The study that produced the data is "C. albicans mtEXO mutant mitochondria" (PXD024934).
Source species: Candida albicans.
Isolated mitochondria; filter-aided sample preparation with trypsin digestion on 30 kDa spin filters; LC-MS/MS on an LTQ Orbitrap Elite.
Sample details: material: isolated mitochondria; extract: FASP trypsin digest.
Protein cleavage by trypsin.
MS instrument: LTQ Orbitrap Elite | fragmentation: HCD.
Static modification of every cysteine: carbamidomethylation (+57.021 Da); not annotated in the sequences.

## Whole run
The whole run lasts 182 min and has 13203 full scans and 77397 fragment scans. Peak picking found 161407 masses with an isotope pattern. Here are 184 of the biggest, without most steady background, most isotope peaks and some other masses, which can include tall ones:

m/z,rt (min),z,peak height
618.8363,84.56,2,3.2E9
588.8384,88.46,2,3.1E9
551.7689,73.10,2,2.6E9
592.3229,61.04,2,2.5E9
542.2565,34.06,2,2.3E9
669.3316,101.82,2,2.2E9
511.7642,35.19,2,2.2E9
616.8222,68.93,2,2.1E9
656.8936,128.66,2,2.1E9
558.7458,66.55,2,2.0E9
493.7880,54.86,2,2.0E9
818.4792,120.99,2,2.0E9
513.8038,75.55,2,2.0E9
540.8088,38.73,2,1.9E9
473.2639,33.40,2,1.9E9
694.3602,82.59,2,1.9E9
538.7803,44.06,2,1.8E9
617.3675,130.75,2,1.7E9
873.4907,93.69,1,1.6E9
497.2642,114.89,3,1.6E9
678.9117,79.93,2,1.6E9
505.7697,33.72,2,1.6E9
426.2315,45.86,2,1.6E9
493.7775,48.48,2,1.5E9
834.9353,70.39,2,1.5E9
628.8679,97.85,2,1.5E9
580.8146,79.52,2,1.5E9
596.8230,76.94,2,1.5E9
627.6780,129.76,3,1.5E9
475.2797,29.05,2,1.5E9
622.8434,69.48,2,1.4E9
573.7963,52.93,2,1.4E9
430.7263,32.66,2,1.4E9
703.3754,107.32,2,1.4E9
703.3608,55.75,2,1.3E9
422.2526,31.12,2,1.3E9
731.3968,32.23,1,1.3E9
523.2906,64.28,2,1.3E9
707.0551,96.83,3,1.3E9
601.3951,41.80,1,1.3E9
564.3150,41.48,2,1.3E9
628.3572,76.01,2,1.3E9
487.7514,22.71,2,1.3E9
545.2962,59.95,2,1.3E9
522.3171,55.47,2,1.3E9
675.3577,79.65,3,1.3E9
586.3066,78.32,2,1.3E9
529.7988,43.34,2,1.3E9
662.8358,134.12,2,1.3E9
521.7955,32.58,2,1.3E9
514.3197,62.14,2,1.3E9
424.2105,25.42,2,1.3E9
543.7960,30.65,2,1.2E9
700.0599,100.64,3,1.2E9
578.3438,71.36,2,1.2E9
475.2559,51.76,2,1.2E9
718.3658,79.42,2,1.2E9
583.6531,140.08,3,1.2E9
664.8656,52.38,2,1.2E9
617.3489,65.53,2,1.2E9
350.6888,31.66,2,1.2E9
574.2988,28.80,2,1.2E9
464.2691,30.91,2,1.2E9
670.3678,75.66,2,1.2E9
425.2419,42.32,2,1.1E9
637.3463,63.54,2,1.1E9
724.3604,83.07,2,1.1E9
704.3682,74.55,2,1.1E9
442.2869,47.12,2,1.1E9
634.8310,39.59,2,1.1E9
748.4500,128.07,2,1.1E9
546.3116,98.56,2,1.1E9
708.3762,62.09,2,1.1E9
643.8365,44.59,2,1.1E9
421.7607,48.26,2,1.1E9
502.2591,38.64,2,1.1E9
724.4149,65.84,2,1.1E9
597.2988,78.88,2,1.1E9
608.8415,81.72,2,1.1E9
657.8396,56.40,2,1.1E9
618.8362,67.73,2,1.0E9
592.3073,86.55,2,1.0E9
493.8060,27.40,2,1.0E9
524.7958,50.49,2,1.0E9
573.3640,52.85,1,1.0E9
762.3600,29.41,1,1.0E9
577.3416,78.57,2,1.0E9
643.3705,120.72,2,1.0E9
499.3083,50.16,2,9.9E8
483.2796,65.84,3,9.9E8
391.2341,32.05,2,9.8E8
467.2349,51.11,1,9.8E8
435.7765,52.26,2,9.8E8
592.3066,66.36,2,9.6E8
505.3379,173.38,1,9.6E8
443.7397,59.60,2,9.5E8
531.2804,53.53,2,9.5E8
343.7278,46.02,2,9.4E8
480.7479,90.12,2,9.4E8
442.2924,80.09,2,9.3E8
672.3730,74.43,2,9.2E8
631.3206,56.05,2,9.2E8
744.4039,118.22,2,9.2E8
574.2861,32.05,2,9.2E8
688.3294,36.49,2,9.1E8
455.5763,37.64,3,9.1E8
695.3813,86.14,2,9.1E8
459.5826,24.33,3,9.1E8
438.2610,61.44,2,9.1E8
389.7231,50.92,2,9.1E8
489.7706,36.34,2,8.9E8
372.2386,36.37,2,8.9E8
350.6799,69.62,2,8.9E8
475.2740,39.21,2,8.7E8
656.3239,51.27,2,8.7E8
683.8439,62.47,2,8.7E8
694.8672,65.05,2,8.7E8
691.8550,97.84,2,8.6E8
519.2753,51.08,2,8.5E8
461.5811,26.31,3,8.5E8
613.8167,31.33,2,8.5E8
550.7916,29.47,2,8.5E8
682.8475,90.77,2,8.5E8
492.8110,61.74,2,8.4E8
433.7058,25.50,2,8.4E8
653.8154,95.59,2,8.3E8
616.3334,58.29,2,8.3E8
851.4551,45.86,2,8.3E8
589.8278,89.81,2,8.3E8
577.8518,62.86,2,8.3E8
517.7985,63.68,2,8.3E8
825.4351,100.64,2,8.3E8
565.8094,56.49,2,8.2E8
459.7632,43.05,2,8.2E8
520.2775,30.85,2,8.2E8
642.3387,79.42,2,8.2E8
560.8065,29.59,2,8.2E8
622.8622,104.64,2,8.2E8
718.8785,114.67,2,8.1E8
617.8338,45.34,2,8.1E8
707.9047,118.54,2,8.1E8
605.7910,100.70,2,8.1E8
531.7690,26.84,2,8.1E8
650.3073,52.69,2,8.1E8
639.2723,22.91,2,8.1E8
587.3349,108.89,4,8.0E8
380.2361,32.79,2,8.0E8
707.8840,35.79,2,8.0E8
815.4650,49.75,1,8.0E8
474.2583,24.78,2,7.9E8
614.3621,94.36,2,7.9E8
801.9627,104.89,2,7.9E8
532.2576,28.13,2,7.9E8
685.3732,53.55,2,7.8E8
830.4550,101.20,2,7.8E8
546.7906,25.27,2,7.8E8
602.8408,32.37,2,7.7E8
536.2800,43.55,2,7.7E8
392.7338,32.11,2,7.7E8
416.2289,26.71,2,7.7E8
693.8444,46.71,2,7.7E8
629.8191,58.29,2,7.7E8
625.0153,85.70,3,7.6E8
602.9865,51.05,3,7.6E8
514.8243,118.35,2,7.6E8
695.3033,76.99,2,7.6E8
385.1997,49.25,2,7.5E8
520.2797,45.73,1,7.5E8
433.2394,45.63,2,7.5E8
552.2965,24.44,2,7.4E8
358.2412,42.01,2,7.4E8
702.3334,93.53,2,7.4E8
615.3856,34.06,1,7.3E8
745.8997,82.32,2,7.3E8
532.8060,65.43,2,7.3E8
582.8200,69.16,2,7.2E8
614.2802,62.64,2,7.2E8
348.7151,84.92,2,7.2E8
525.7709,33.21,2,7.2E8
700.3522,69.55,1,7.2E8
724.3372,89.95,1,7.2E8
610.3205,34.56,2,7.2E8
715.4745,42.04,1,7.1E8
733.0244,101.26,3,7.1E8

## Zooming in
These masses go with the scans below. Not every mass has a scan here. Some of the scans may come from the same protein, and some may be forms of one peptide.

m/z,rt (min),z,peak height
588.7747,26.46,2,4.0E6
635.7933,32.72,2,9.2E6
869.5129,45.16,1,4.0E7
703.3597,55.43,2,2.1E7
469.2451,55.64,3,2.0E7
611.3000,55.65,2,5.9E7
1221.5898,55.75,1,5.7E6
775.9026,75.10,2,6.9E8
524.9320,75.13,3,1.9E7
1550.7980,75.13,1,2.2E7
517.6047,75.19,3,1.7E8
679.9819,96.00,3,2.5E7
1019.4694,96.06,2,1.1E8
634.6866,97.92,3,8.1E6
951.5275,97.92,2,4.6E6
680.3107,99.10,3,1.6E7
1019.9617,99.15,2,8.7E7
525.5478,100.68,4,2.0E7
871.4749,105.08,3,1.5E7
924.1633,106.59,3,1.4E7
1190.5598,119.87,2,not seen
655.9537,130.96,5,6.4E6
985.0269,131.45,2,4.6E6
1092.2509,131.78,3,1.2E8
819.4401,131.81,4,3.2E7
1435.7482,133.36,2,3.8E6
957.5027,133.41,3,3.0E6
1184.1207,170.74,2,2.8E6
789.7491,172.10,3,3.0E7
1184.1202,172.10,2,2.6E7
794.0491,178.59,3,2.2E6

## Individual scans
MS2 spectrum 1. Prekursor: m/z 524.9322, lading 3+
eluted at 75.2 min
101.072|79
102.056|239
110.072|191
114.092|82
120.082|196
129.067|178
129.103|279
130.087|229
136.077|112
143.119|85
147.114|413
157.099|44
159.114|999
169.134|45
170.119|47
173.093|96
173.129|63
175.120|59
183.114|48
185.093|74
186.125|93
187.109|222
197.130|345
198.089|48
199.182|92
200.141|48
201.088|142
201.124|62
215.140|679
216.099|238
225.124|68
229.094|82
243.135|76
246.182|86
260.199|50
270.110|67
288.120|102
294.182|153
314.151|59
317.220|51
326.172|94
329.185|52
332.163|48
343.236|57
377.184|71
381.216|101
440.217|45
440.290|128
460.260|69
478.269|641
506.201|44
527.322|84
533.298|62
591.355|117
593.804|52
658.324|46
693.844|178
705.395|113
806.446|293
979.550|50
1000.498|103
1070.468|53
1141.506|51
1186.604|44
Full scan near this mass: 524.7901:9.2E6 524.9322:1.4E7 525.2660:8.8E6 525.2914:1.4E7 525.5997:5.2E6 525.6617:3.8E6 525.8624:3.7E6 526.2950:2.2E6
Matches:
#1 SVAESVSSSALSEAVK and a sodium ion in place of a proton (+21.982 Da), position not fixed by the fragments: 40%
#2 other: 60%
From: Cytochrome b-c1 complex subunit 2, mitochondrial (QCR2, P83782), if the peptide is right
What each peak is:
159.114	y3++
147.114	y1+
129.103	y1-H2O+
102.056	immonium E
130.087	y1-NH3+
187.109	b2+
693.844	y14++
1000.498	y10+
288.120	int. AES
326.172	y6-NH3++
246.182	y2+
270.110	int. AES-H2O
593.804	y12++
317.220	y3+
658.324	y13++
1186.604	y12+

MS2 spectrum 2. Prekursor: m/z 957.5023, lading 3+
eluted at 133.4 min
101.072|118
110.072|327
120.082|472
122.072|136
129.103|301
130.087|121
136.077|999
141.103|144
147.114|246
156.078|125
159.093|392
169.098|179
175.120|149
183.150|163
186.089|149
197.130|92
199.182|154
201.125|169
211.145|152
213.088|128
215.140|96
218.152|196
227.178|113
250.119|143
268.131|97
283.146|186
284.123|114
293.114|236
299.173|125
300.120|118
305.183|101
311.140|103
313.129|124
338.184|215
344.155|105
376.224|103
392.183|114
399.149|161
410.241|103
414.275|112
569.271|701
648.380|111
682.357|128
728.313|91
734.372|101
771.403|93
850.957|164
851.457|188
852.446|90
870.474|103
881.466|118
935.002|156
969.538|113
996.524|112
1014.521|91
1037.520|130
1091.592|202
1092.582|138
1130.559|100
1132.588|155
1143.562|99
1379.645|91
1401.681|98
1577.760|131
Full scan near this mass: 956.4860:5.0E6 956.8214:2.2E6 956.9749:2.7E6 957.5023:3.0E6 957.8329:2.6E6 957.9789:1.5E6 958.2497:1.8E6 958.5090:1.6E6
Matches:
#1 YEVLSAAIGTSTLPSTSTPLAQIPGATSH: 90%
From: Cytochrome b-c1 complex subunit 2, mitochondrial (QCR2, P83782)
What each peak is:
136.077	immonium Y
569.271	y6+
110.072	immonium H
293.114	b2+
1091.592	y11+
682.357	y7+
156.078	y1+
881.466	y18-NH3++
101.072	immonium Q
392.183	b3+
344.155	y3+
410.241	int. PLAQ
734.372	b7+

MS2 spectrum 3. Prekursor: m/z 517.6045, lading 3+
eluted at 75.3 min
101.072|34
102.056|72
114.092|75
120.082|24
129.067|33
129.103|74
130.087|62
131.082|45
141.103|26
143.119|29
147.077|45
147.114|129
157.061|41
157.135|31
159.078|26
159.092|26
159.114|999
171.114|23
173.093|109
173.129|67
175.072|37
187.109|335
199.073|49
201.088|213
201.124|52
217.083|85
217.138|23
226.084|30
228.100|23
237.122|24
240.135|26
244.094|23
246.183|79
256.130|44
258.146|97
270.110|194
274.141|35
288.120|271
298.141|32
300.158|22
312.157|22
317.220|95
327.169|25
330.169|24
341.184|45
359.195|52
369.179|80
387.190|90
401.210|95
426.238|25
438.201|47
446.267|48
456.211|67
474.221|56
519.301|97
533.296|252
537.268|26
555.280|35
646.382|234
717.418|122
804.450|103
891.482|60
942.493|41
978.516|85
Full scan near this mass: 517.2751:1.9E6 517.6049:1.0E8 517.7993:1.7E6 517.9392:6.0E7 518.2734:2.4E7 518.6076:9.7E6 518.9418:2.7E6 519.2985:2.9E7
Matches:
#1 SVAESVSSSALSEAVK: 99%
From: Cytochrome b-c1 complex subunit 2, mitochondrial (QCR2, P83782)
What each peak is:
159.114	y3++
187.109	b2+
288.120	int. AES
533.296	y5+
646.382	y6+
201.088	int. AE
270.110	int. AES-H2O
147.114	y1+
717.418	y7+
173.093	int. AE-CO
804.450	y8+
258.146	b3+
317.220	y3+
387.190	b4+
217.083	int. ES
978.516	y10+
369.179	b4-H2O+
246.183	y2+
129.103	y1-H2O+
102.056	immonium E
173.129	int. LS-CO
456.211	b5-H2O+
130.087	y1-NH3+
891.482	y9+
474.221	b5+
201.124	int. LS
359.195	a4+
199.073	int. ES-H2O
446.267	y4+
147.077	int. SS-CO
131.082	int. SA-CO
256.130	int. SVS-H2O
157.061	int. SS-H2O
175.072	int. SS
555.280	b6-H2O+
274.141	int. SVS
143.119	int. VA-CO
159.078	int. SA
240.135	b3-H2O+
330.169	int. LSE
171.114	int. VA
300.158	int. VAE
312.157	int. LSE-H2O

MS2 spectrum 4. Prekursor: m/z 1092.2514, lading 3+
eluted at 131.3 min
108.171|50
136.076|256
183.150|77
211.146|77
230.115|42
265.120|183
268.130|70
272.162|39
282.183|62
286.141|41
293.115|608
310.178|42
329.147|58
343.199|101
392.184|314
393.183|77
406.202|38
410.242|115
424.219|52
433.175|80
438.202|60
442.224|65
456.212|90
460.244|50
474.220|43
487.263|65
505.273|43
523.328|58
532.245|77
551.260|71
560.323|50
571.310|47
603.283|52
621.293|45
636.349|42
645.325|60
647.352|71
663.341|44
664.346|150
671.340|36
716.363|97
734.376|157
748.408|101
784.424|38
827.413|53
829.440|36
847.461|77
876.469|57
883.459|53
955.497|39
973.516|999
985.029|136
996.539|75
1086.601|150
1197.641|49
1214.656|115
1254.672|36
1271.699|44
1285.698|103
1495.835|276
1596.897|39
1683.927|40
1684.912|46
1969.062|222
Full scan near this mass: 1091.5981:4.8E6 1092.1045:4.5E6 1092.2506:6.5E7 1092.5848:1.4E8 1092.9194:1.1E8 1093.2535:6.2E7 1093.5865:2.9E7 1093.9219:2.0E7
Against scan 2, this peptide measures about 404.25 Da heavier. The peaks in common include that scan's b2+, b3+ and b7+. Shifted by that mass: that scan's y1+ to 560.323 (y4+ here), y3+ to 748.408 (y6+ here), y6+ to 973.516 (y9+ here), y7+ to 1086.601 (y10+ here), y11+ to 1495.835 (y14+ here).
Matches:
#1 YEVLSAAIGTSTLPSTSTPLAQIPGATSHLYK: 99%
From: Cytochrome b-c1 complex subunit 2, mitochondrial (QCR2, P83782)
What each peak is:
973.516	y9+
293.115	b2+
392.184	b3+
1495.835	y14+
136.076	immonium Y
1969.062	y19+
265.120	a2+
734.376	b7+
1086.601	y10+
985.029	y19++
1214.656	y11+
410.242	int. PLAQ
1285.698	y12+
748.408	y6+
343.199	int. LSAA
716.363	b7-H2O+
847.461	b8+
183.150	int. LP-CO
211.146	int. LP
551.260	int. PGATSH
647.352	y5+
268.130	int. PST-H2O
487.263	y9++
282.183	int. PLA
645.325	b6-H2O+
523.328	int. PLAQI
876.469	y8+
560.323	y4+
1197.641	y11-NH3+
663.341	b6+
474.220	int. PSTST
505.273	b4+
230.115	int. SAA
310.178	y2+
286.141	int. PST
1683.927	y16+
1596.897	y15+
955.497	y9-H2O+
272.162	int. LSA

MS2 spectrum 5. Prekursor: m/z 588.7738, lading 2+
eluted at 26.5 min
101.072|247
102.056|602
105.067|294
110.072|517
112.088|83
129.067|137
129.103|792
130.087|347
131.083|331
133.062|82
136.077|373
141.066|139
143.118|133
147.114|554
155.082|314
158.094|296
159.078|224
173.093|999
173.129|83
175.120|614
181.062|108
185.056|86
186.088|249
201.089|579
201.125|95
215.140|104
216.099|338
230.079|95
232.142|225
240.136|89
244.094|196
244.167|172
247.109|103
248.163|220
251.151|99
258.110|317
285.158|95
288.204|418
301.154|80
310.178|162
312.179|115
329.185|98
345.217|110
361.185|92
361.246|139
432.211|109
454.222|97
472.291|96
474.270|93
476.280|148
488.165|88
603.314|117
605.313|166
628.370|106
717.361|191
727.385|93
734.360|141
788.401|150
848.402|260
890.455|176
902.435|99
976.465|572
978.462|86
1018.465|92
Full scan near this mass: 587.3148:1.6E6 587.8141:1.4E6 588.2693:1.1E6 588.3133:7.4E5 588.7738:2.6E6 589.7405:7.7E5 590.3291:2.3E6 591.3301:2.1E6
Matches:
#1 AEGANEEDLTK: 99%
From: Cytochrome b-c1 complex subunit 2, mitochondrial (QCR2, P83782)
What each peak is:
173.093	a2+
129.103	y1-H2O+
102.056	immonium E
201.089	b2+
976.465	y9+
147.114	y1+
130.087	y1-NH3+
258.110	b3+
848.402	y7+
248.163	y2+
605.313	y5+
476.280	y4+
734.360	y6+
361.246	y3+
488.165	int. NEED

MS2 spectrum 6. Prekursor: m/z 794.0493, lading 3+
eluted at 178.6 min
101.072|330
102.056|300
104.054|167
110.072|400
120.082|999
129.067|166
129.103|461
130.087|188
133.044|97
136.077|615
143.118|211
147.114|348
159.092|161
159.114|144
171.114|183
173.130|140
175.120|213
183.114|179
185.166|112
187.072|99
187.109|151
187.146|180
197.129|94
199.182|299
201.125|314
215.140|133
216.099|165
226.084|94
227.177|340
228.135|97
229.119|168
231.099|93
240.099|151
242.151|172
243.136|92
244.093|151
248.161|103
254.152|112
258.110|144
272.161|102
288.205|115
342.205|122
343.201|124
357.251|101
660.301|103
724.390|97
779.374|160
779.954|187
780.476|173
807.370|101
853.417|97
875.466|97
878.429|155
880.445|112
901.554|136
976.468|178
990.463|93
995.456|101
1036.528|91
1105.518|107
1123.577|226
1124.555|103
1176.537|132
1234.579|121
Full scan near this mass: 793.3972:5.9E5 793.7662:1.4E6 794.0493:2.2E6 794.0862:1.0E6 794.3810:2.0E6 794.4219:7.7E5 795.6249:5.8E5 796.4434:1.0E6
Compared with scan 5, the neutral mass is about 1203.59 Da heavier. Recurring here: that scan's y1+, y2+ and y9+.
Matches:
#1 EQFSGENISIVAEGANEEDLTK: 90%
From: Cytochrome b-c1 complex subunit 2, mitochondrial (QCR2, P83782)
What each peak is:
120.082	immonium F
129.103	y1-H2O+
147.114	y1+
101.072	immonium Q
102.056	a1+
130.087	y1-NH3+
976.468	y9+
240.099	b2-H2O+
258.110	b2+
1176.537	y11+
1105.518	b10+
248.161	y2+

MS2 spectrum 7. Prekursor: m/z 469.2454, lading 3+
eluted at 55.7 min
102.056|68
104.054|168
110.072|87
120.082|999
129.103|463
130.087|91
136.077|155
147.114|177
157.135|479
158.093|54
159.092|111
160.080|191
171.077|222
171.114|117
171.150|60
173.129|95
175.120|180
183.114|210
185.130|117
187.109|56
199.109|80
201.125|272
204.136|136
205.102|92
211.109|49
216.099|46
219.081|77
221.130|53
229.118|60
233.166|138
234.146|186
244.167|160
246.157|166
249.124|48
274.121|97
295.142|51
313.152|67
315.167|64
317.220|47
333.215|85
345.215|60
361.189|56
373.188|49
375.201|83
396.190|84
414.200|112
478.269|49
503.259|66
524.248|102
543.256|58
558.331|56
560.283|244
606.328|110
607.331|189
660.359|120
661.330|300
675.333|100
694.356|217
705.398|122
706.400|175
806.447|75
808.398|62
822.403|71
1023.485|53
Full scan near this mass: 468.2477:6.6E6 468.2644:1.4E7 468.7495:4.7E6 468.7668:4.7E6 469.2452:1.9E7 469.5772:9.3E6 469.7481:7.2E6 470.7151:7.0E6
Matches:
#1 ALPTNTFTGQEAR: 99%
From: Cytochrome b-c1 complex subunit 2, mitochondrial (QCR2, P83782)
What each peak is:
120.082	immonium F
157.135	a2+
661.330	y6+
560.283	y5+
175.120	y1+
246.157	y2+
185.130	b2+
414.200	int. PTNT
396.190	y7-NH3++
375.201	y3+
102.056	immonium E
313.152	int. PTN
503.259	y4+
808.398	y7+
543.256	y5-NH3+
158.093	y1-NH3+
1023.485	y9+
295.142	int. PTN-H2O

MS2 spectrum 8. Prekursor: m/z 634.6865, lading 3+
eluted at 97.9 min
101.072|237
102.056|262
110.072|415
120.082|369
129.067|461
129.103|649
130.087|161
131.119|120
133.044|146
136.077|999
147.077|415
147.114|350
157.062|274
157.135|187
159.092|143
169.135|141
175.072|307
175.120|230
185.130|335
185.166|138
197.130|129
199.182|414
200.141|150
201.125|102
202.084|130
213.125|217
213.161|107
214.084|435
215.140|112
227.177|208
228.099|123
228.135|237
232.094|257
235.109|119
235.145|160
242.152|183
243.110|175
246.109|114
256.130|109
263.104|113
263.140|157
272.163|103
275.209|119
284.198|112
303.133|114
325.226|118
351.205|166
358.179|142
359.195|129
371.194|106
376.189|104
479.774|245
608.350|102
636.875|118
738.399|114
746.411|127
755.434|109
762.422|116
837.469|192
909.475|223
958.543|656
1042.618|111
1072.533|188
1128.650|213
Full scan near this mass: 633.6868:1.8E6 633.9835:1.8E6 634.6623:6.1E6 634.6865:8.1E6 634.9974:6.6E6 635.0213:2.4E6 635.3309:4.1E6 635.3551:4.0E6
Matches:
#1 SSGASSALIGIPVKPADFGK: 90%
From: Cytochrome b-c1 complex subunit 2, mitochondrial (QCR2, P83782)
What each peak is:
958.543	y9+
129.103	y1-H2O+
214.084	b3-H2O+
147.077	a2+
120.082	immonium F
147.114	y1+
175.072	b2+
157.062	b2-H2O+
232.094	b3+
479.774	y9++
1128.650	y11+
351.205	y3+
130.087	y1-NH3+
359.195	int. SSAL
228.099	int. ASS-H2O
325.226	int. PVK
762.422	y7+
303.133	b4+
246.109	int. ASS
284.198	int. LIG
272.163	int. SAL

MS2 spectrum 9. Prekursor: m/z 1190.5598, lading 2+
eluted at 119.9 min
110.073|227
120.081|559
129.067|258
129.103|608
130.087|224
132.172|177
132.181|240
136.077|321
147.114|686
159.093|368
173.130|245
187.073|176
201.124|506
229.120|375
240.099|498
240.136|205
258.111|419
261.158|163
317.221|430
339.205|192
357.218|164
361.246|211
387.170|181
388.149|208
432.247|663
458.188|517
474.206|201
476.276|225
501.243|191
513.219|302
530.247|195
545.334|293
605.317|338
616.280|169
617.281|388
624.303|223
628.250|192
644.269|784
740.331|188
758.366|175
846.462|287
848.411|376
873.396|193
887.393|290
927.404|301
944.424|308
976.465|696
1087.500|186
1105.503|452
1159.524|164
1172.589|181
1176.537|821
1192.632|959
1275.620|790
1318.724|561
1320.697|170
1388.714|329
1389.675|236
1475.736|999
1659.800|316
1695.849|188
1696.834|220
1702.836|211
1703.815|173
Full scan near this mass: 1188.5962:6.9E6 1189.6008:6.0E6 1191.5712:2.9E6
The same neutral mass as scan 6, at another charge, but 59 min earlier. Recurring here: that scan's b2+, b10+, y1+, y9+ and y11+.
Matches:
#1 EQFSGENISIVAEGANEEDLTK: 90%
From: Cytochrome b-c1 complex subunit 2, mitochondrial (QCR2, P83782)
What each peak is:
1475.736	y14+
1176.537	y11+
1275.620	b12+
976.465	y9+
147.114	y1+
129.103	y1-H2O+
120.081	immonium F
201.124	int. IS
240.099	b2-H2O+
1105.503	b10+
258.111	b2+
848.411	y7+
229.120	int. DL
605.317	y5+
1388.714	y13+
887.393	b8-H2O+
129.067	int. GA
173.130	int. IS-CO
476.276	y4+
130.087	y1-NH3+
1702.836	y16+
361.246	y3+
388.149	b3-NH3+
474.206	b4-H2O+
1087.500	b10-H2O+
387.170	b3-H2O+
187.073	int. GE
1159.524	y11-NH3+

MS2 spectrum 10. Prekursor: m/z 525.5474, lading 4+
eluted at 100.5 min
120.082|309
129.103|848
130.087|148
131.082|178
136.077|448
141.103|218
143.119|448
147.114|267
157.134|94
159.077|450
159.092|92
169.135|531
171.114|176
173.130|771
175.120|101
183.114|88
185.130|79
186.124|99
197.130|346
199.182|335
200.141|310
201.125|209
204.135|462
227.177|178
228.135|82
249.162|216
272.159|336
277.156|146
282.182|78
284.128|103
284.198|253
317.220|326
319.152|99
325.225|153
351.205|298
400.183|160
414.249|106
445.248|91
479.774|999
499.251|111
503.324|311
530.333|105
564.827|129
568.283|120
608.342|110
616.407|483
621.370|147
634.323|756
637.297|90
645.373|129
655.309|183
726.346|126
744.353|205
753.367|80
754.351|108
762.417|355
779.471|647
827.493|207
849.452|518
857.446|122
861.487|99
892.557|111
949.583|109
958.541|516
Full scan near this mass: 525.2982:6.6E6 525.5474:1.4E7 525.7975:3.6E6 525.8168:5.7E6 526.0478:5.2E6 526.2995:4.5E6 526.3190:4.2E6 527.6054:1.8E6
Matches:
#1 VPSSGASSALIGIPVKPADFGK via the M+1 peak: 99%
From: Cytochrome b-c1 complex subunit 2, mitochondrial (QCR2, P83782)
What each peak is:
479.774	y9++
129.103	y1-H2O+
634.323	y6+
169.135	a2+
958.541	y9+
204.135	y2+
762.417	y7+
197.130	b2+
120.082	immonium F
351.205	y3+
147.114	y1+
284.198	int. LIG
744.353	b9+
655.309	b8-H2O+
400.183	int. PSSGA
325.225	int. PVK
130.087	y1-NH3+
621.370	y12++
564.827	y11++
726.346	b9-H2O+
857.446	b10+
499.251	b6+
608.342	int. PVKPAD
284.128	int. PAD
861.487	y8+
186.124	y2-H2O+

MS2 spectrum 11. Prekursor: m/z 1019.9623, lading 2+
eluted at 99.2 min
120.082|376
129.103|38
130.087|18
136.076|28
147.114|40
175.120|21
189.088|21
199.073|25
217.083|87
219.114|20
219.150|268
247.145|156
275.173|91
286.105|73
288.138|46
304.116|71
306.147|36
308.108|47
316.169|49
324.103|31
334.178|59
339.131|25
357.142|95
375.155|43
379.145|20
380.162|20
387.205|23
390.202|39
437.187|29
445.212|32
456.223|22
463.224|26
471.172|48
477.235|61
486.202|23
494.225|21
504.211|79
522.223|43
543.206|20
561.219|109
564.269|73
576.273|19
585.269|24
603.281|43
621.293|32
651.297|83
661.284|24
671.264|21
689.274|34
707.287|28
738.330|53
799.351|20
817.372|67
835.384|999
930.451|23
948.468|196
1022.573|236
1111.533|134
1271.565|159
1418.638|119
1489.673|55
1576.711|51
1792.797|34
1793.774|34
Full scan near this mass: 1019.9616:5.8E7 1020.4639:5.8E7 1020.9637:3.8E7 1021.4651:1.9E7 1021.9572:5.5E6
Matches:
#1 FVSESAFCYLPSSSSN[+0.9840]GAK: 99%
From: Cytochrome b-c1 complex subunit 2, mitochondrial (QCR2, P83782)
What each peak is:
835.384	y9+
120.082	immonium F
219.150	a2+
948.468	y10+
1271.565	y12+
247.145	b2+
1111.533	y11+
1418.638	y13+
561.219	int. PSSSSN[+0.9840]
275.173	y3+
217.083	int. SE
651.297	y7+
286.105	int. SES-H2O
564.269	y6+
304.116	int. SES
817.372	y9-H2O+
477.235	y5+
334.178	b3+
1489.673	y14+
738.330	y8+
1576.711	y15+
316.169	b3-H2O+
471.172	int. FCY
308.108	int. FC
288.138	int. SAF-H2O
375.155	int. SESA
603.281	b6-H2O+
147.114	y1+
390.202	y4+
129.103	y1-H2O+
306.147	int. SAF
1792.797	y17+
445.212	b4-H2O+
621.293	b6+
324.103	int. CY
437.187	int. CYL
136.076	immonium Y
463.224	b4+
199.073	int. SE-H2O
930.451	y10-H2O+
189.088	int. SE-CO
219.114	int. AF
379.145	int. AFC
130.087	y1-NH3+

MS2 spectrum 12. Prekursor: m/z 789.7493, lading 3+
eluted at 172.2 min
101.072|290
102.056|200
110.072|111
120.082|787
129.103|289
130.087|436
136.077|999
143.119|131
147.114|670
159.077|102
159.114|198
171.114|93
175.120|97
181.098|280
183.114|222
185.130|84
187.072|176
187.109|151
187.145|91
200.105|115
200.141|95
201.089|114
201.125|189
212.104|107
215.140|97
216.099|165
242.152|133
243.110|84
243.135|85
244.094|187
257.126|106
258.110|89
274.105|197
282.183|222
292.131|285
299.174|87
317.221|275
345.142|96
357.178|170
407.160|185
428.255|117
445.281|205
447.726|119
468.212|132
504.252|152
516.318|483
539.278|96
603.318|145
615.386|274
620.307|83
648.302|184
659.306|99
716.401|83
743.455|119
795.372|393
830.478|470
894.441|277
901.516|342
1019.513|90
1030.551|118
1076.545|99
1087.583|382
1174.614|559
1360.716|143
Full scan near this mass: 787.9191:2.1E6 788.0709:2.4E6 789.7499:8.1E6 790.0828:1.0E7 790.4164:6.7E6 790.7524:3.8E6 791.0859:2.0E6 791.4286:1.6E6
Matches:
#1 YQDAGLFVISVSGEASQVAQGIK: 99%
From: Cytochrome b-c1 complex subunit 2, mitochondrial (QCR2, P83782)
What each peak is:
136.077	immonium Y
120.082	immonium F
147.114	y1+
1174.614	y12+
516.318	y5+
830.478	y8+
130.087	y1-NH3+
795.372	b7+
1087.583	y11+
901.516	y9+
101.072	immonium Q
129.103	y1-H2O+
292.131	b2+
894.441	b8+
317.221	y3+
615.386	y6+
183.114	int. IS-H2O
445.281	y4+
102.056	immonium E
159.114	y3++
274.105	int. SGE
201.125	int. IS
244.094	int. QD
407.160	b3+
648.302	b6+
187.072	int. DA
357.178	int. DAGL
216.099	int. SQ
187.109	int. SV
1360.716	y14+
242.152	int. AGL
143.119	int. GL-CO
1030.551	y10+
428.255	y4-NH3+
200.105	int. AQ
201.089	int. EA
257.126	int. AQG
159.077	int. AS
1076.545	b10-H2O+
345.142	int. SGEA
171.114	int. GL
258.110	int. GEA
299.174	int. QVA
620.307	a6+

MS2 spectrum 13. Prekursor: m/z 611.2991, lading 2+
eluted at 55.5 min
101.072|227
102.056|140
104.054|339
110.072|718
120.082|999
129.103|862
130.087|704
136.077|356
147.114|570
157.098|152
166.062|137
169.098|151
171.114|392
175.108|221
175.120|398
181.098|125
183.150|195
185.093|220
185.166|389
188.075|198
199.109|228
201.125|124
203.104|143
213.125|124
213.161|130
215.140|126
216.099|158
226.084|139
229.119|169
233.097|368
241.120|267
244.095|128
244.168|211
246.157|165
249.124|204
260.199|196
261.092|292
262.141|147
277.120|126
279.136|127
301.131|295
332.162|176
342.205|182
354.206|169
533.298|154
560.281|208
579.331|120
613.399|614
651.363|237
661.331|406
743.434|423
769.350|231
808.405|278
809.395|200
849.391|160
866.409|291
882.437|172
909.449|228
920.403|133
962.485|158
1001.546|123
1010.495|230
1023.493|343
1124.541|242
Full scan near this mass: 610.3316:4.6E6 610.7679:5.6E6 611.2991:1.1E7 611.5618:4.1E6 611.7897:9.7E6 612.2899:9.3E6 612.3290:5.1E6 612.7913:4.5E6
Relative to scan 7, this peptide measures about 184.13 Da lighter. The two peak together, so the shorter may have broken off the longer in the ion source. Shared peaks include that scan's y1+, y2+, y5+, y6+, y7+ and y9+.
Matches:
#1 PTNTFTGQEAR: 99%
From: Cytochrome b-c1 complex subunit 2, mitochondrial (QCR2, P83782)
What each peak is:
120.082	immonium F
661.331	y6+
175.120	y1+
171.114	a2+
1023.493	y9+
808.405	y7+
1124.541	y10+
909.449	y8+
199.109	b2+
101.072	immonium Q
560.281	y5+
246.157	y2+
102.056	immonium E
181.098	b2-H2O+

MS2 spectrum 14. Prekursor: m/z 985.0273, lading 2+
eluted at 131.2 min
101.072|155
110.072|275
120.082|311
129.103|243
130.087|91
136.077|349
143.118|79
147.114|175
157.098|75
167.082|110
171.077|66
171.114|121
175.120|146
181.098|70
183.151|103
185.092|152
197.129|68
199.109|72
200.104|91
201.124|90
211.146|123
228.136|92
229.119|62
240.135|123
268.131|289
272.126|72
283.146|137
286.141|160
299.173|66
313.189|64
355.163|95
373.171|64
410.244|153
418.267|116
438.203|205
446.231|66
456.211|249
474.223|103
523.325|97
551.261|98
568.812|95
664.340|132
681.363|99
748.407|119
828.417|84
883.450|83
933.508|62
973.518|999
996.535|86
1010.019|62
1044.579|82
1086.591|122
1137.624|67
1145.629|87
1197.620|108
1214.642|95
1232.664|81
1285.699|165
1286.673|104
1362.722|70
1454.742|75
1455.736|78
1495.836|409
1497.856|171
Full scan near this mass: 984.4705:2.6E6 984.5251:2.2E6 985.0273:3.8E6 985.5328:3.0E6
Compared with scan 4, the neutral mass is about 1305.69 Da lighter. Recurring here: scan 4's y6+, y9+, y10+, y11+, y12+ and y14+.
Matches:
#1 PSTSTPLAQIPGATSHLYK: 99%
From: Cytochrome b-c1 complex subunit 2, mitochondrial (QCR2, P83782)
What each peak is:
973.518	y9+
1495.836	y14+
136.077	immonium Y
268.131	b3-H2O+
110.072	immonium H
456.211	b5-H2O+
129.103	y1-H2O+
147.114	y1+
1285.699	y12+
286.141	b3+
101.072	immonium Q
410.244	int. PLAQ
185.092	b2+
211.146	int. PL
1086.591	y10+
171.114	int. TP-CO
748.407	y6+
167.082	b2-H2O+
1197.620	y11-NH3+
183.151	int. PL-CO
474.223	b5+
551.261	int. PGATSH
523.325	int. PLAQI
1214.642	y11+
355.163	b4-H2O+
200.104	int. AQ
130.087	y1-NH3+
996.535	b10+
883.450	b9+
157.098	a2+
199.109	int. TP
181.098	int. TP-H2O
313.189	int. LAQ
373.171	b4+

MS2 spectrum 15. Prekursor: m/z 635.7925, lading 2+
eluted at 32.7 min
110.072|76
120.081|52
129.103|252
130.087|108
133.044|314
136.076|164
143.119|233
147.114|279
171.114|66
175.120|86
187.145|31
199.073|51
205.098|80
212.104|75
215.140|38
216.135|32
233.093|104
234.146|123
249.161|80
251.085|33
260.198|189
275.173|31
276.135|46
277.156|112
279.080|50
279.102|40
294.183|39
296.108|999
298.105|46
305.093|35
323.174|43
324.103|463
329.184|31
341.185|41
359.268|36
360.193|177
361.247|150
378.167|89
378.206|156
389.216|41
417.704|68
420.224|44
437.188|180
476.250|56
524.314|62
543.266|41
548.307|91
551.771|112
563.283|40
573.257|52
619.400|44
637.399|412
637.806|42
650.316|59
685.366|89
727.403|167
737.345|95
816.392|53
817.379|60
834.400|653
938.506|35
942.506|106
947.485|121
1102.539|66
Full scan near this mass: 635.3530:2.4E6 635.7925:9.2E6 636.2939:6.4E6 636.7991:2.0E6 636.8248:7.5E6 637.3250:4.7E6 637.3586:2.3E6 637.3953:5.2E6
Matches:
#1 CYLPSSSSNGAK: 99%
From: Cytochrome b-c1 complex subunit 2, mitochondrial (QCR2, P83782)
What each peak is:
296.108	a2+
834.400	y9+
324.103	b2+
133.044	a1+
147.114	y1+
129.103	y1-H2O+
437.188	b3+
136.076	immonium Y
947.485	y10+
277.156	int. YL
130.087	y1-NH3+
737.345	y8+
249.161	int. YL-CO
417.704	y9++
817.379	y9-NH3+
650.316	y7+
476.250	y5+
816.392	y9-H2O+
389.216	y4+
563.283	y6+
275.173	y3+

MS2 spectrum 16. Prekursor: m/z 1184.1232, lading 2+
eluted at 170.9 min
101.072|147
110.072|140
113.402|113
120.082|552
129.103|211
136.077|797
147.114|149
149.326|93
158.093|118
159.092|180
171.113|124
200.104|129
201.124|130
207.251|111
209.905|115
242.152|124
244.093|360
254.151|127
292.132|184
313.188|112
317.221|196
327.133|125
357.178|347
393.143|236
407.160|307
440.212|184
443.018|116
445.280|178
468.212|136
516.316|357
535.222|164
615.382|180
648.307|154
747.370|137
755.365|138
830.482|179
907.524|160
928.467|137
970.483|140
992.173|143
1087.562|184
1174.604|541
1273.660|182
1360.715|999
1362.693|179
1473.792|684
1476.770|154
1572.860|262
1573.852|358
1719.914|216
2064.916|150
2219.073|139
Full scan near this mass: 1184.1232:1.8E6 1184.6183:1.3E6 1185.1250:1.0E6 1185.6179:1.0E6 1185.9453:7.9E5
Same neutral mass as scan 12, in a different charge state. The peaks in common include scan 12's y3+, y4+, y5+, y6+, y8+, y11+, y12+ and y14+.
Matches:
#1 YQDAGLFVISVSGEASQVAQGIK: 99%
From: Cytochrome b-c1 complex subunit 2, mitochondrial (QCR2, P83782)
What each peak is:
1360.715	y14+
136.077	immonium Y
1473.792	y15+
120.082	immonium F
1174.604	y12+
244.093	int. QD
1573.852	y16+ isotope
516.316	y5+
357.178	int. DAGL
407.160	b3+
1572.860	y16+
1719.914	y17+
129.103	y1-H2O+
317.221	y3+
1087.562	y11+
292.132	b2+
1273.660	y13+
615.382	y6+
830.482	y8+
445.280	y4+
535.222	b5+
648.307	b6+
147.114	y1+
101.072	immonium Q
201.124	int. IS
200.104	int. AQ
242.152	int. AGL
171.113	int. GL

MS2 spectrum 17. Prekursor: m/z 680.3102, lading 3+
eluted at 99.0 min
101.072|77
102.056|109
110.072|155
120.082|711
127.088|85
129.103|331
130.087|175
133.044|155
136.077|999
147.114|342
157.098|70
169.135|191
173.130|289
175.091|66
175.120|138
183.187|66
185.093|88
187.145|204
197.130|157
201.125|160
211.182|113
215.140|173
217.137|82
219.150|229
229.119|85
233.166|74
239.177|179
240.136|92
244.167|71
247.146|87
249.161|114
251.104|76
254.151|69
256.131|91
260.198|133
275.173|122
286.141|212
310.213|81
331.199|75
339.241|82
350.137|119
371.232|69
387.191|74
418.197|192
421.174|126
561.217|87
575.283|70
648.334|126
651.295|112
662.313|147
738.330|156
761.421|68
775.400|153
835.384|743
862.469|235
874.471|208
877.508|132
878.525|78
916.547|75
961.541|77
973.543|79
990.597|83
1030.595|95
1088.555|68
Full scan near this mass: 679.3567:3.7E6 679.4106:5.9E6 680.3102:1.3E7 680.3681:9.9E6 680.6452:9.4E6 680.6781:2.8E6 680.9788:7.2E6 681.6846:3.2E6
The same neutral mass as scan 11, in a different charge state and at about the same time. The peaks in common include that scan's b2+, y1+, y3+, y7+, y8+ and y9+.
Matches:
#1 FVSESAFCYLPSSSSN[+0.9840]GAK: 85%
#2 other: 15%
From: Cytochrome b-c1 complex subunit 2, mitochondrial (QCR2, P83782)
What each peak is:
136.077	immonium Y
835.384	y9+
120.082	immonium F
147.114	y1+
129.103	y1-H2O+
219.150	a2+
418.197	y9++
130.087	y1-NH3+
201.125	y2-NH3+
738.330	y8+
133.044	immonium C(cam)
275.173	y3+
651.295	y7+
102.056	immonium E
247.146	b2+
561.217	int. PSSSSN[+0.9840]

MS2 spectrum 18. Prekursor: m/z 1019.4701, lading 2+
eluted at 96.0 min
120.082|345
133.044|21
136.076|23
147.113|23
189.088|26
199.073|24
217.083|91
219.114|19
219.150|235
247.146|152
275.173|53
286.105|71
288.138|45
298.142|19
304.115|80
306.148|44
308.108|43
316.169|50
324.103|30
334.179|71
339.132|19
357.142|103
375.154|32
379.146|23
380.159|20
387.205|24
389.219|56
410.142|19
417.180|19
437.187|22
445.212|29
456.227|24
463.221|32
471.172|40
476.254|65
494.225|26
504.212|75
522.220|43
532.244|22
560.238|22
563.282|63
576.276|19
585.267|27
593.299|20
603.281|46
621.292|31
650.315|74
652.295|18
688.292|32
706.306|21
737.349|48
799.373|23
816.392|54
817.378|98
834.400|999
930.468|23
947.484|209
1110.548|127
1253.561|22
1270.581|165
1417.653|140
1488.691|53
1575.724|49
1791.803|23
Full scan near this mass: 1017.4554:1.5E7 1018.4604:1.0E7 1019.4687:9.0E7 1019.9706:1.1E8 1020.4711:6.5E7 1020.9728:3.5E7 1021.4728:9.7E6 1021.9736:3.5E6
Relative to scan 17, the neutral mass is about 0.98 Da lighter. The peaks in common include scan 17's b2+, y1+ and y3+. Shifted by that mass: scan 17's y7+ to 650.315, y8+ to 737.349, y9+ to 834.400.
Matches:
#1 FVSESAFCYLPSSSSNGAK: 99%
From: Cytochrome b-c1 complex subunit 2, mitochondrial (QCR2, P83782)
What each peak is:
834.400	y9+
120.082	immonium F
219.150	a2+
947.484	y10+
1270.581	y12+
247.146	b2+
1417.653	y13+
1110.548	y11+
817.378	y9-NH3+
217.083	int. SE
304.115	int. SES
650.315	y7+
334.179	b3+
286.105	int. SES-H2O
476.254	y5+
563.282	y6+
389.219	y4+
816.392	y9-H2O+
275.173	y3+
1488.691	y14+
316.169	b3-H2O+
1575.724	y15+
737.349	y8+
603.281	b6-H2O+
288.138	int. SAF-H2O
306.148	int. SAF
308.108	int. FC
471.172	int. FCY
375.154	int. SESA
463.221	b4+
621.292	b6+
324.103	int. CY
445.212	b4-H2O+
189.088	int. SE-CO
199.073	int. SE-H2O
930.468	y10-NH3+
1791.803	y17+
379.146	int. AFC
147.113	y1+
136.076	immonium Y
437.187	int. CYL
1253.561	y12-NH3+
560.238	int. PSSSSN
532.244	b5-H2O+
133.044	immonium C(cam)
593.299	a6+
219.114	int. AF

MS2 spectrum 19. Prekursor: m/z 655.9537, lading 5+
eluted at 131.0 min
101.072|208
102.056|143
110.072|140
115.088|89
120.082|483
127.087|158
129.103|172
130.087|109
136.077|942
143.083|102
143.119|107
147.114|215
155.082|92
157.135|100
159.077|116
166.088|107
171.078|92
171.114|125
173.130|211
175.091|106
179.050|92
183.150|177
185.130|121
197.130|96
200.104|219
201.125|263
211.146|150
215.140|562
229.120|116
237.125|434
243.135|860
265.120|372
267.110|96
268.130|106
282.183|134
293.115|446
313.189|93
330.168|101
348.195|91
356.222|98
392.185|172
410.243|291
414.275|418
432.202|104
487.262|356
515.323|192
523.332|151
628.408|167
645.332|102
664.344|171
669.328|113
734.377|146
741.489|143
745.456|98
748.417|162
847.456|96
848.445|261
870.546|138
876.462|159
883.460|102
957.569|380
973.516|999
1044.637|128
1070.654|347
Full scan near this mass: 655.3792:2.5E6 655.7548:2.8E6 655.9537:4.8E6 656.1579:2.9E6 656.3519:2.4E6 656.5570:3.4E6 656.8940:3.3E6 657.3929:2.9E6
Matches:
#1 YEVLSAAIGTSTLPSTSTPLAQIPGATSHLYK via the M+1 peak: 90%
From: Cytochrome b-c1 complex subunit 2, mitochondrial (QCR2, P83782)
What each peak is:
973.516	y9+
136.077	immonium Y
293.115	b2+
265.120	a2+
487.262	y9++
410.243	int. PLAQ
147.114	y1+
101.072	immonium Q
129.103	y1-H2O+
392.185	b3+
748.417	y14++
876.462	y8+
734.377	b7+
102.056	immonium E
110.072	immonium H
282.183	int. PLA
130.087	y1-NH3+
645.332	b6-H2O+
847.456	b8+
313.189	int. LAQ

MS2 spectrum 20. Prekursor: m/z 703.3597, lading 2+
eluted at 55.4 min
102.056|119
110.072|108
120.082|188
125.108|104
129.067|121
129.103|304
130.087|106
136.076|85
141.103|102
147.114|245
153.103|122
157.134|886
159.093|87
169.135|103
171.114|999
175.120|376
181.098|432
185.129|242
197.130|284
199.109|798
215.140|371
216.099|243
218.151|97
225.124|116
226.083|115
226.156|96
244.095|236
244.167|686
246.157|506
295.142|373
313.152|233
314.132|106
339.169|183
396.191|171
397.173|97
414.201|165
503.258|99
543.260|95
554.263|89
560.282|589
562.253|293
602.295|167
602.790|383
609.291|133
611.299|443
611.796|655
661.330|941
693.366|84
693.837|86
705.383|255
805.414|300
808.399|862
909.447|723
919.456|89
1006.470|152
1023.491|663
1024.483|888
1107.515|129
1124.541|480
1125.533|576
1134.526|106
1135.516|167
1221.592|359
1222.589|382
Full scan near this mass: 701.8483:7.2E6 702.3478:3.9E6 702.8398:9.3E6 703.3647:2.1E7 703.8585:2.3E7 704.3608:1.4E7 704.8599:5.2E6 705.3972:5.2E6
Same neutral mass as scan 7, at another charge and at about the same time. Recurring here: scan 7's b2+, y1+, y2+, y4+, y5+, y6+, y7+ and y9+.
Matches:
#1 ALPTNTFTGQEAR: 99%
From: Cytochrome b-c1 complex subunit 2, mitochondrial (QCR2, P83782)
What each peak is:
171.114	int. PT-CO
661.330	y6+
157.134	a2+
808.399	y7+
199.109	int. PT
909.447	y8+
1023.491	y9+
611.796	y11++ isotope
560.282	y5+
246.157	y2+
1124.541	y10+
611.299	y11++
181.098	int. PT-H2O
602.790	y11-NH3++
1222.589	y11+ isotope
175.120	y1+
295.142	int. PTN-H2O
1221.592	y11+
216.099	int. TN
185.129	b2+
313.152	int. PTN
120.082	immonium F
396.191	y7-NH3++
602.295	y11-H2O++
414.201	int. PTNT
1006.470	y9-NH3+
1107.515	y10-NH3+
102.056	immonium E
503.258	y4+
543.260	y5-NH3+
554.263	y10-NH3++

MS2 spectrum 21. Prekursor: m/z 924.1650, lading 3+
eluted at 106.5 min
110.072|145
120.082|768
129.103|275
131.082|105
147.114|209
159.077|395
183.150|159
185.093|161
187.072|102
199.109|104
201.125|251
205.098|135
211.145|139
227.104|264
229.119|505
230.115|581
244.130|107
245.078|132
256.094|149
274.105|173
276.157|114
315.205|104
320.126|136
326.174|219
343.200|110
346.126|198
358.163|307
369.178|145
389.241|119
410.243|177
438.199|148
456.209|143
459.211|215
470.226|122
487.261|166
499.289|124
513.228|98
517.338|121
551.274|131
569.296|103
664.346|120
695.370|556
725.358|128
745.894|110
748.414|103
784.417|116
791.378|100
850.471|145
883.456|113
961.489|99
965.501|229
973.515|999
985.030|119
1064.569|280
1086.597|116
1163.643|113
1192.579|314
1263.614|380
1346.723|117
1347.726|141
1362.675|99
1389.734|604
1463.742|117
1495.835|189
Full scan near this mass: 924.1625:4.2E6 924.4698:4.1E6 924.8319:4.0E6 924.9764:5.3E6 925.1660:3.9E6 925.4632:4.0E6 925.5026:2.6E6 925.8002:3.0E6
Against scan 4, this peptide measures about 504.26 Da lighter. Shared peaks include that scan's y9+, y9++, y10+, y14+ and y19++. Shifted by that mass: scan 4's b6+ to 159.077 (b2+ here), b7+ to 230.115 (b3+ here), b8+ to 343.200 (b4+ here).
Matches:
#1 SAAIGTSTLPSTSTPLAQIPGATSHLYK: 90%
From: Cytochrome b-c1 complex subunit 2, mitochondrial (QCR2, P83782)
What each peak is:
973.515	y9+
230.115	b3+
159.077	b2+
129.103	y1-H2O+
147.114	y1+
1495.835	y14+
410.243	int. PLAQ
487.261	y9++
110.072	immonium H
985.030	y19++
784.417	b9-H2O+
1086.597	y10+
343.200	b4+
131.082	a2+
315.205	a4+
748.414	y14++

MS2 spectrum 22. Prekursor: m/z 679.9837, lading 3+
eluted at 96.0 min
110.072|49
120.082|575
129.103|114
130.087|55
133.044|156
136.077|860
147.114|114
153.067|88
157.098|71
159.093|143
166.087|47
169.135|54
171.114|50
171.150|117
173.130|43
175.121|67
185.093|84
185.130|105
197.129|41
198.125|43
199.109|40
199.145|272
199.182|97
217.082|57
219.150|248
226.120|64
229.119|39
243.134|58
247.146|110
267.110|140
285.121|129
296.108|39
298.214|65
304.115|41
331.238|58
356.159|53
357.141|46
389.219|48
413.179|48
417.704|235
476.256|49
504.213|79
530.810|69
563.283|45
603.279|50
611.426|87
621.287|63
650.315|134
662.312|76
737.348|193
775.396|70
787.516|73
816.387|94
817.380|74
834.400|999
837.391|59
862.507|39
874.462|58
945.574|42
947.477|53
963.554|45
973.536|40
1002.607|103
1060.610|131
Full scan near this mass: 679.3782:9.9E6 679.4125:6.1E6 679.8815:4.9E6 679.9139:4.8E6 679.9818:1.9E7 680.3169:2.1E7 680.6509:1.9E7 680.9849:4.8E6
The same neutral mass as scan 18, in a different charge state and at about the same time. Recurring here: that scan's b6+, y1+, y4+, y6+, y7+, y8+, y9+ and y10+.
Matches:
#1 FVSESAFCYLPSSSSNGAK: 99%
From: Cytochrome b-c1 complex subunit 2, mitochondrial (QCR2, P83782)
What each peak is:
834.400	y9+
136.077	immonium Y
120.082	immonium F
219.150	a2+
417.704	y9++
737.348	y8+
133.044	immonium C(cam)
650.315	y7+
147.114	y1+
129.103	y1-H2O+
247.146	b2+
816.387	y9-H2O+
185.093	int. PS
817.380	y9-NH3+
157.098	int. PS-CO
621.287	b6+
217.082	int. SE
130.087	y1-NH3+
947.477	y10+
603.279	b6-H2O+
389.219	y4+
563.283	y6+
304.115	int. SES

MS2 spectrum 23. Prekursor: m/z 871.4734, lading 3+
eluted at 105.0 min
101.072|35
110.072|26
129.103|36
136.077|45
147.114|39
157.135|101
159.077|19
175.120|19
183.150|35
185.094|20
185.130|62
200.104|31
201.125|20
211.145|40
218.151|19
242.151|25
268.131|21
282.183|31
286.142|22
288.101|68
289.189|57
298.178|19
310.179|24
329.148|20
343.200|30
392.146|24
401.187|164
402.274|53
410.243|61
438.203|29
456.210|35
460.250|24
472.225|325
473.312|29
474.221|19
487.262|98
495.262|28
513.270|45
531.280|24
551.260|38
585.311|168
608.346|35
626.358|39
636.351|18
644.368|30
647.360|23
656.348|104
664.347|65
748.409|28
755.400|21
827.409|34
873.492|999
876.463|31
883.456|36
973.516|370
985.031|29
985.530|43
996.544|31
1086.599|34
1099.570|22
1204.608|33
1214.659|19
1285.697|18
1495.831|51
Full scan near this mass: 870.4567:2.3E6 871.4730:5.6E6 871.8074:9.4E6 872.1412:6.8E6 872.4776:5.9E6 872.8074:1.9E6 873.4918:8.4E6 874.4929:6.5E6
Compared with scan 21, this peptide measures about 158.07 Da lighter. The peaks in common include that scan's y1+, y9+, y9++, y10+, y14+ and y19++. Shifted by that mass: that scan's b4+ to 185.130 (b2+ here).
Matches:
#1 AIGTSTLPSTSTPLAQIPGATSHLYK: 99%
From: Cytochrome b-c1 complex subunit 2, mitochondrial (QCR2, P83782)
What each peak is:
973.516	y9+
157.135	a2+
487.262	y9++
185.130	b2+
410.243	int. PLAQ
1495.831	y14+
513.270	b6-H2O+
136.077	immonium Y
985.530	y19++ isotope
626.358	b7-H2O+
147.114	y1+
551.260	int. PGATSH
129.103	y1-H2O+
101.072	immonium Q
1086.599	y10+
876.463	y8+
282.183	int. PLA
343.200	b4+
644.368	b7+
985.031	y19++
748.409	y6+
110.072	immonium H
242.151	b3+
310.179	y2+
531.280	b6+
647.360	y5+
286.142	int. PST
1099.570	b12-H2O+
268.131	int. PST-H2O
474.221	int. PSTST
298.178	int. LPS
1214.659	y11+
1285.697	y12+

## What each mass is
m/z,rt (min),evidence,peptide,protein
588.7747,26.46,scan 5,AEGANEEDLTK,QCR2
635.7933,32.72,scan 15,CYLPSSSSNGAK,QCR2
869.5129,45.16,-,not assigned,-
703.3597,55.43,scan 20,ALPTNTFTGQEAR,QCR2
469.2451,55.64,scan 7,ALPTNTFTGQEAR,QCR2
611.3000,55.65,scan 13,PTNTFTGQEAR,QCR2
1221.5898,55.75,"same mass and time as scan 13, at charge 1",PTNTFTGQEAR,QCR2
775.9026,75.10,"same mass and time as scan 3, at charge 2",SVAESVSSSALSEAVK,QCR2
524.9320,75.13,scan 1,"SVAESVSSSALSEAVK, carrying a sodium ion in place of a proton (+21.982 Da) at an undetermined site (only a guess)","QCR2, if the peptide is right"
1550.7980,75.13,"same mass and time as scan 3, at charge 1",SVAESVSSSALSEAVK,QCR2
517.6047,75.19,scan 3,SVAESVSSSALSEAVK,QCR2
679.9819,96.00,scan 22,FVSESAFCYLPSSSSNGAK,QCR2
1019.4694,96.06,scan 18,FVSESAFCYLPSSSSNGAK,QCR2
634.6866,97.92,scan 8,SSGASSALIGIPVKPADFGK,QCR2
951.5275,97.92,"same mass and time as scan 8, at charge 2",SSGASSALIGIPVKPADFGK,QCR2
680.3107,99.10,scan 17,FVSESAFCYLPSSSSN[+0.9840]GAK,QCR2
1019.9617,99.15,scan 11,FVSESAFCYLPSSSSN[+0.9840]GAK,QCR2
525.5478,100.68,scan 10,VPSSGASSALIGIPVKPADFGK via the M+1 peak,QCR2
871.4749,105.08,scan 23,AIGTSTLPSTSTPLAQIPGATSHLYK,QCR2
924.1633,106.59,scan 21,SAAIGTSTLPSTSTPLAQIPGATSHLYK,QCR2
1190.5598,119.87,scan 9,EQFSGENISIVAEGANEEDLTK,QCR2
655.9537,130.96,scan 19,YEVLSAAIGTSTLPSTSTPLAQIPGATSHLYK via the M+1 peak,QCR2
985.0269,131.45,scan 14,PSTSTPLAQIPGATSHLYK,QCR2
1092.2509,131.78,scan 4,YEVLSAAIGTSTLPSTSTPLAQIPGATSHLYK,QCR2
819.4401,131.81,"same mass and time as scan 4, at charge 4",YEVLSAAIGTSTLPSTSTPLAQIPGATSHLYK,QCR2
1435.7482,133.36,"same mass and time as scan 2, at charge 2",YEVLSAAIGTSTLPSTSTPLAQIPGATSH,QCR2
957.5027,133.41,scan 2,YEVLSAAIGTSTLPSTSTPLAQIPGATSH,QCR2
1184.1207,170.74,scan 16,YQDAGLFVISVSGEASQVAQGIK,QCR2
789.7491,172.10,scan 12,YQDAGLFVISVSGEASQVAQGIK,QCR2
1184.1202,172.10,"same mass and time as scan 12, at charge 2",YQDAGLFVISVSGEASQVAQGIK,QCR2
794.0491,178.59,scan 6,EQFSGENISIVAEGANEEDLTK,QCR2

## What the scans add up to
- Scans 2, 3, 4, 5, 6, 7, 8, 9, 10, 11, 12, 13, 14, 15, 16, 17, 18, 19, 20, 21, 22 and 23: 15 peptides of Cytochrome b-c1 complex subunit 2, mitochondrial (QCR2, P83782). These scans cover residues 178-308 and 312-327 of its 374 residues. Scan 1 may belong here too.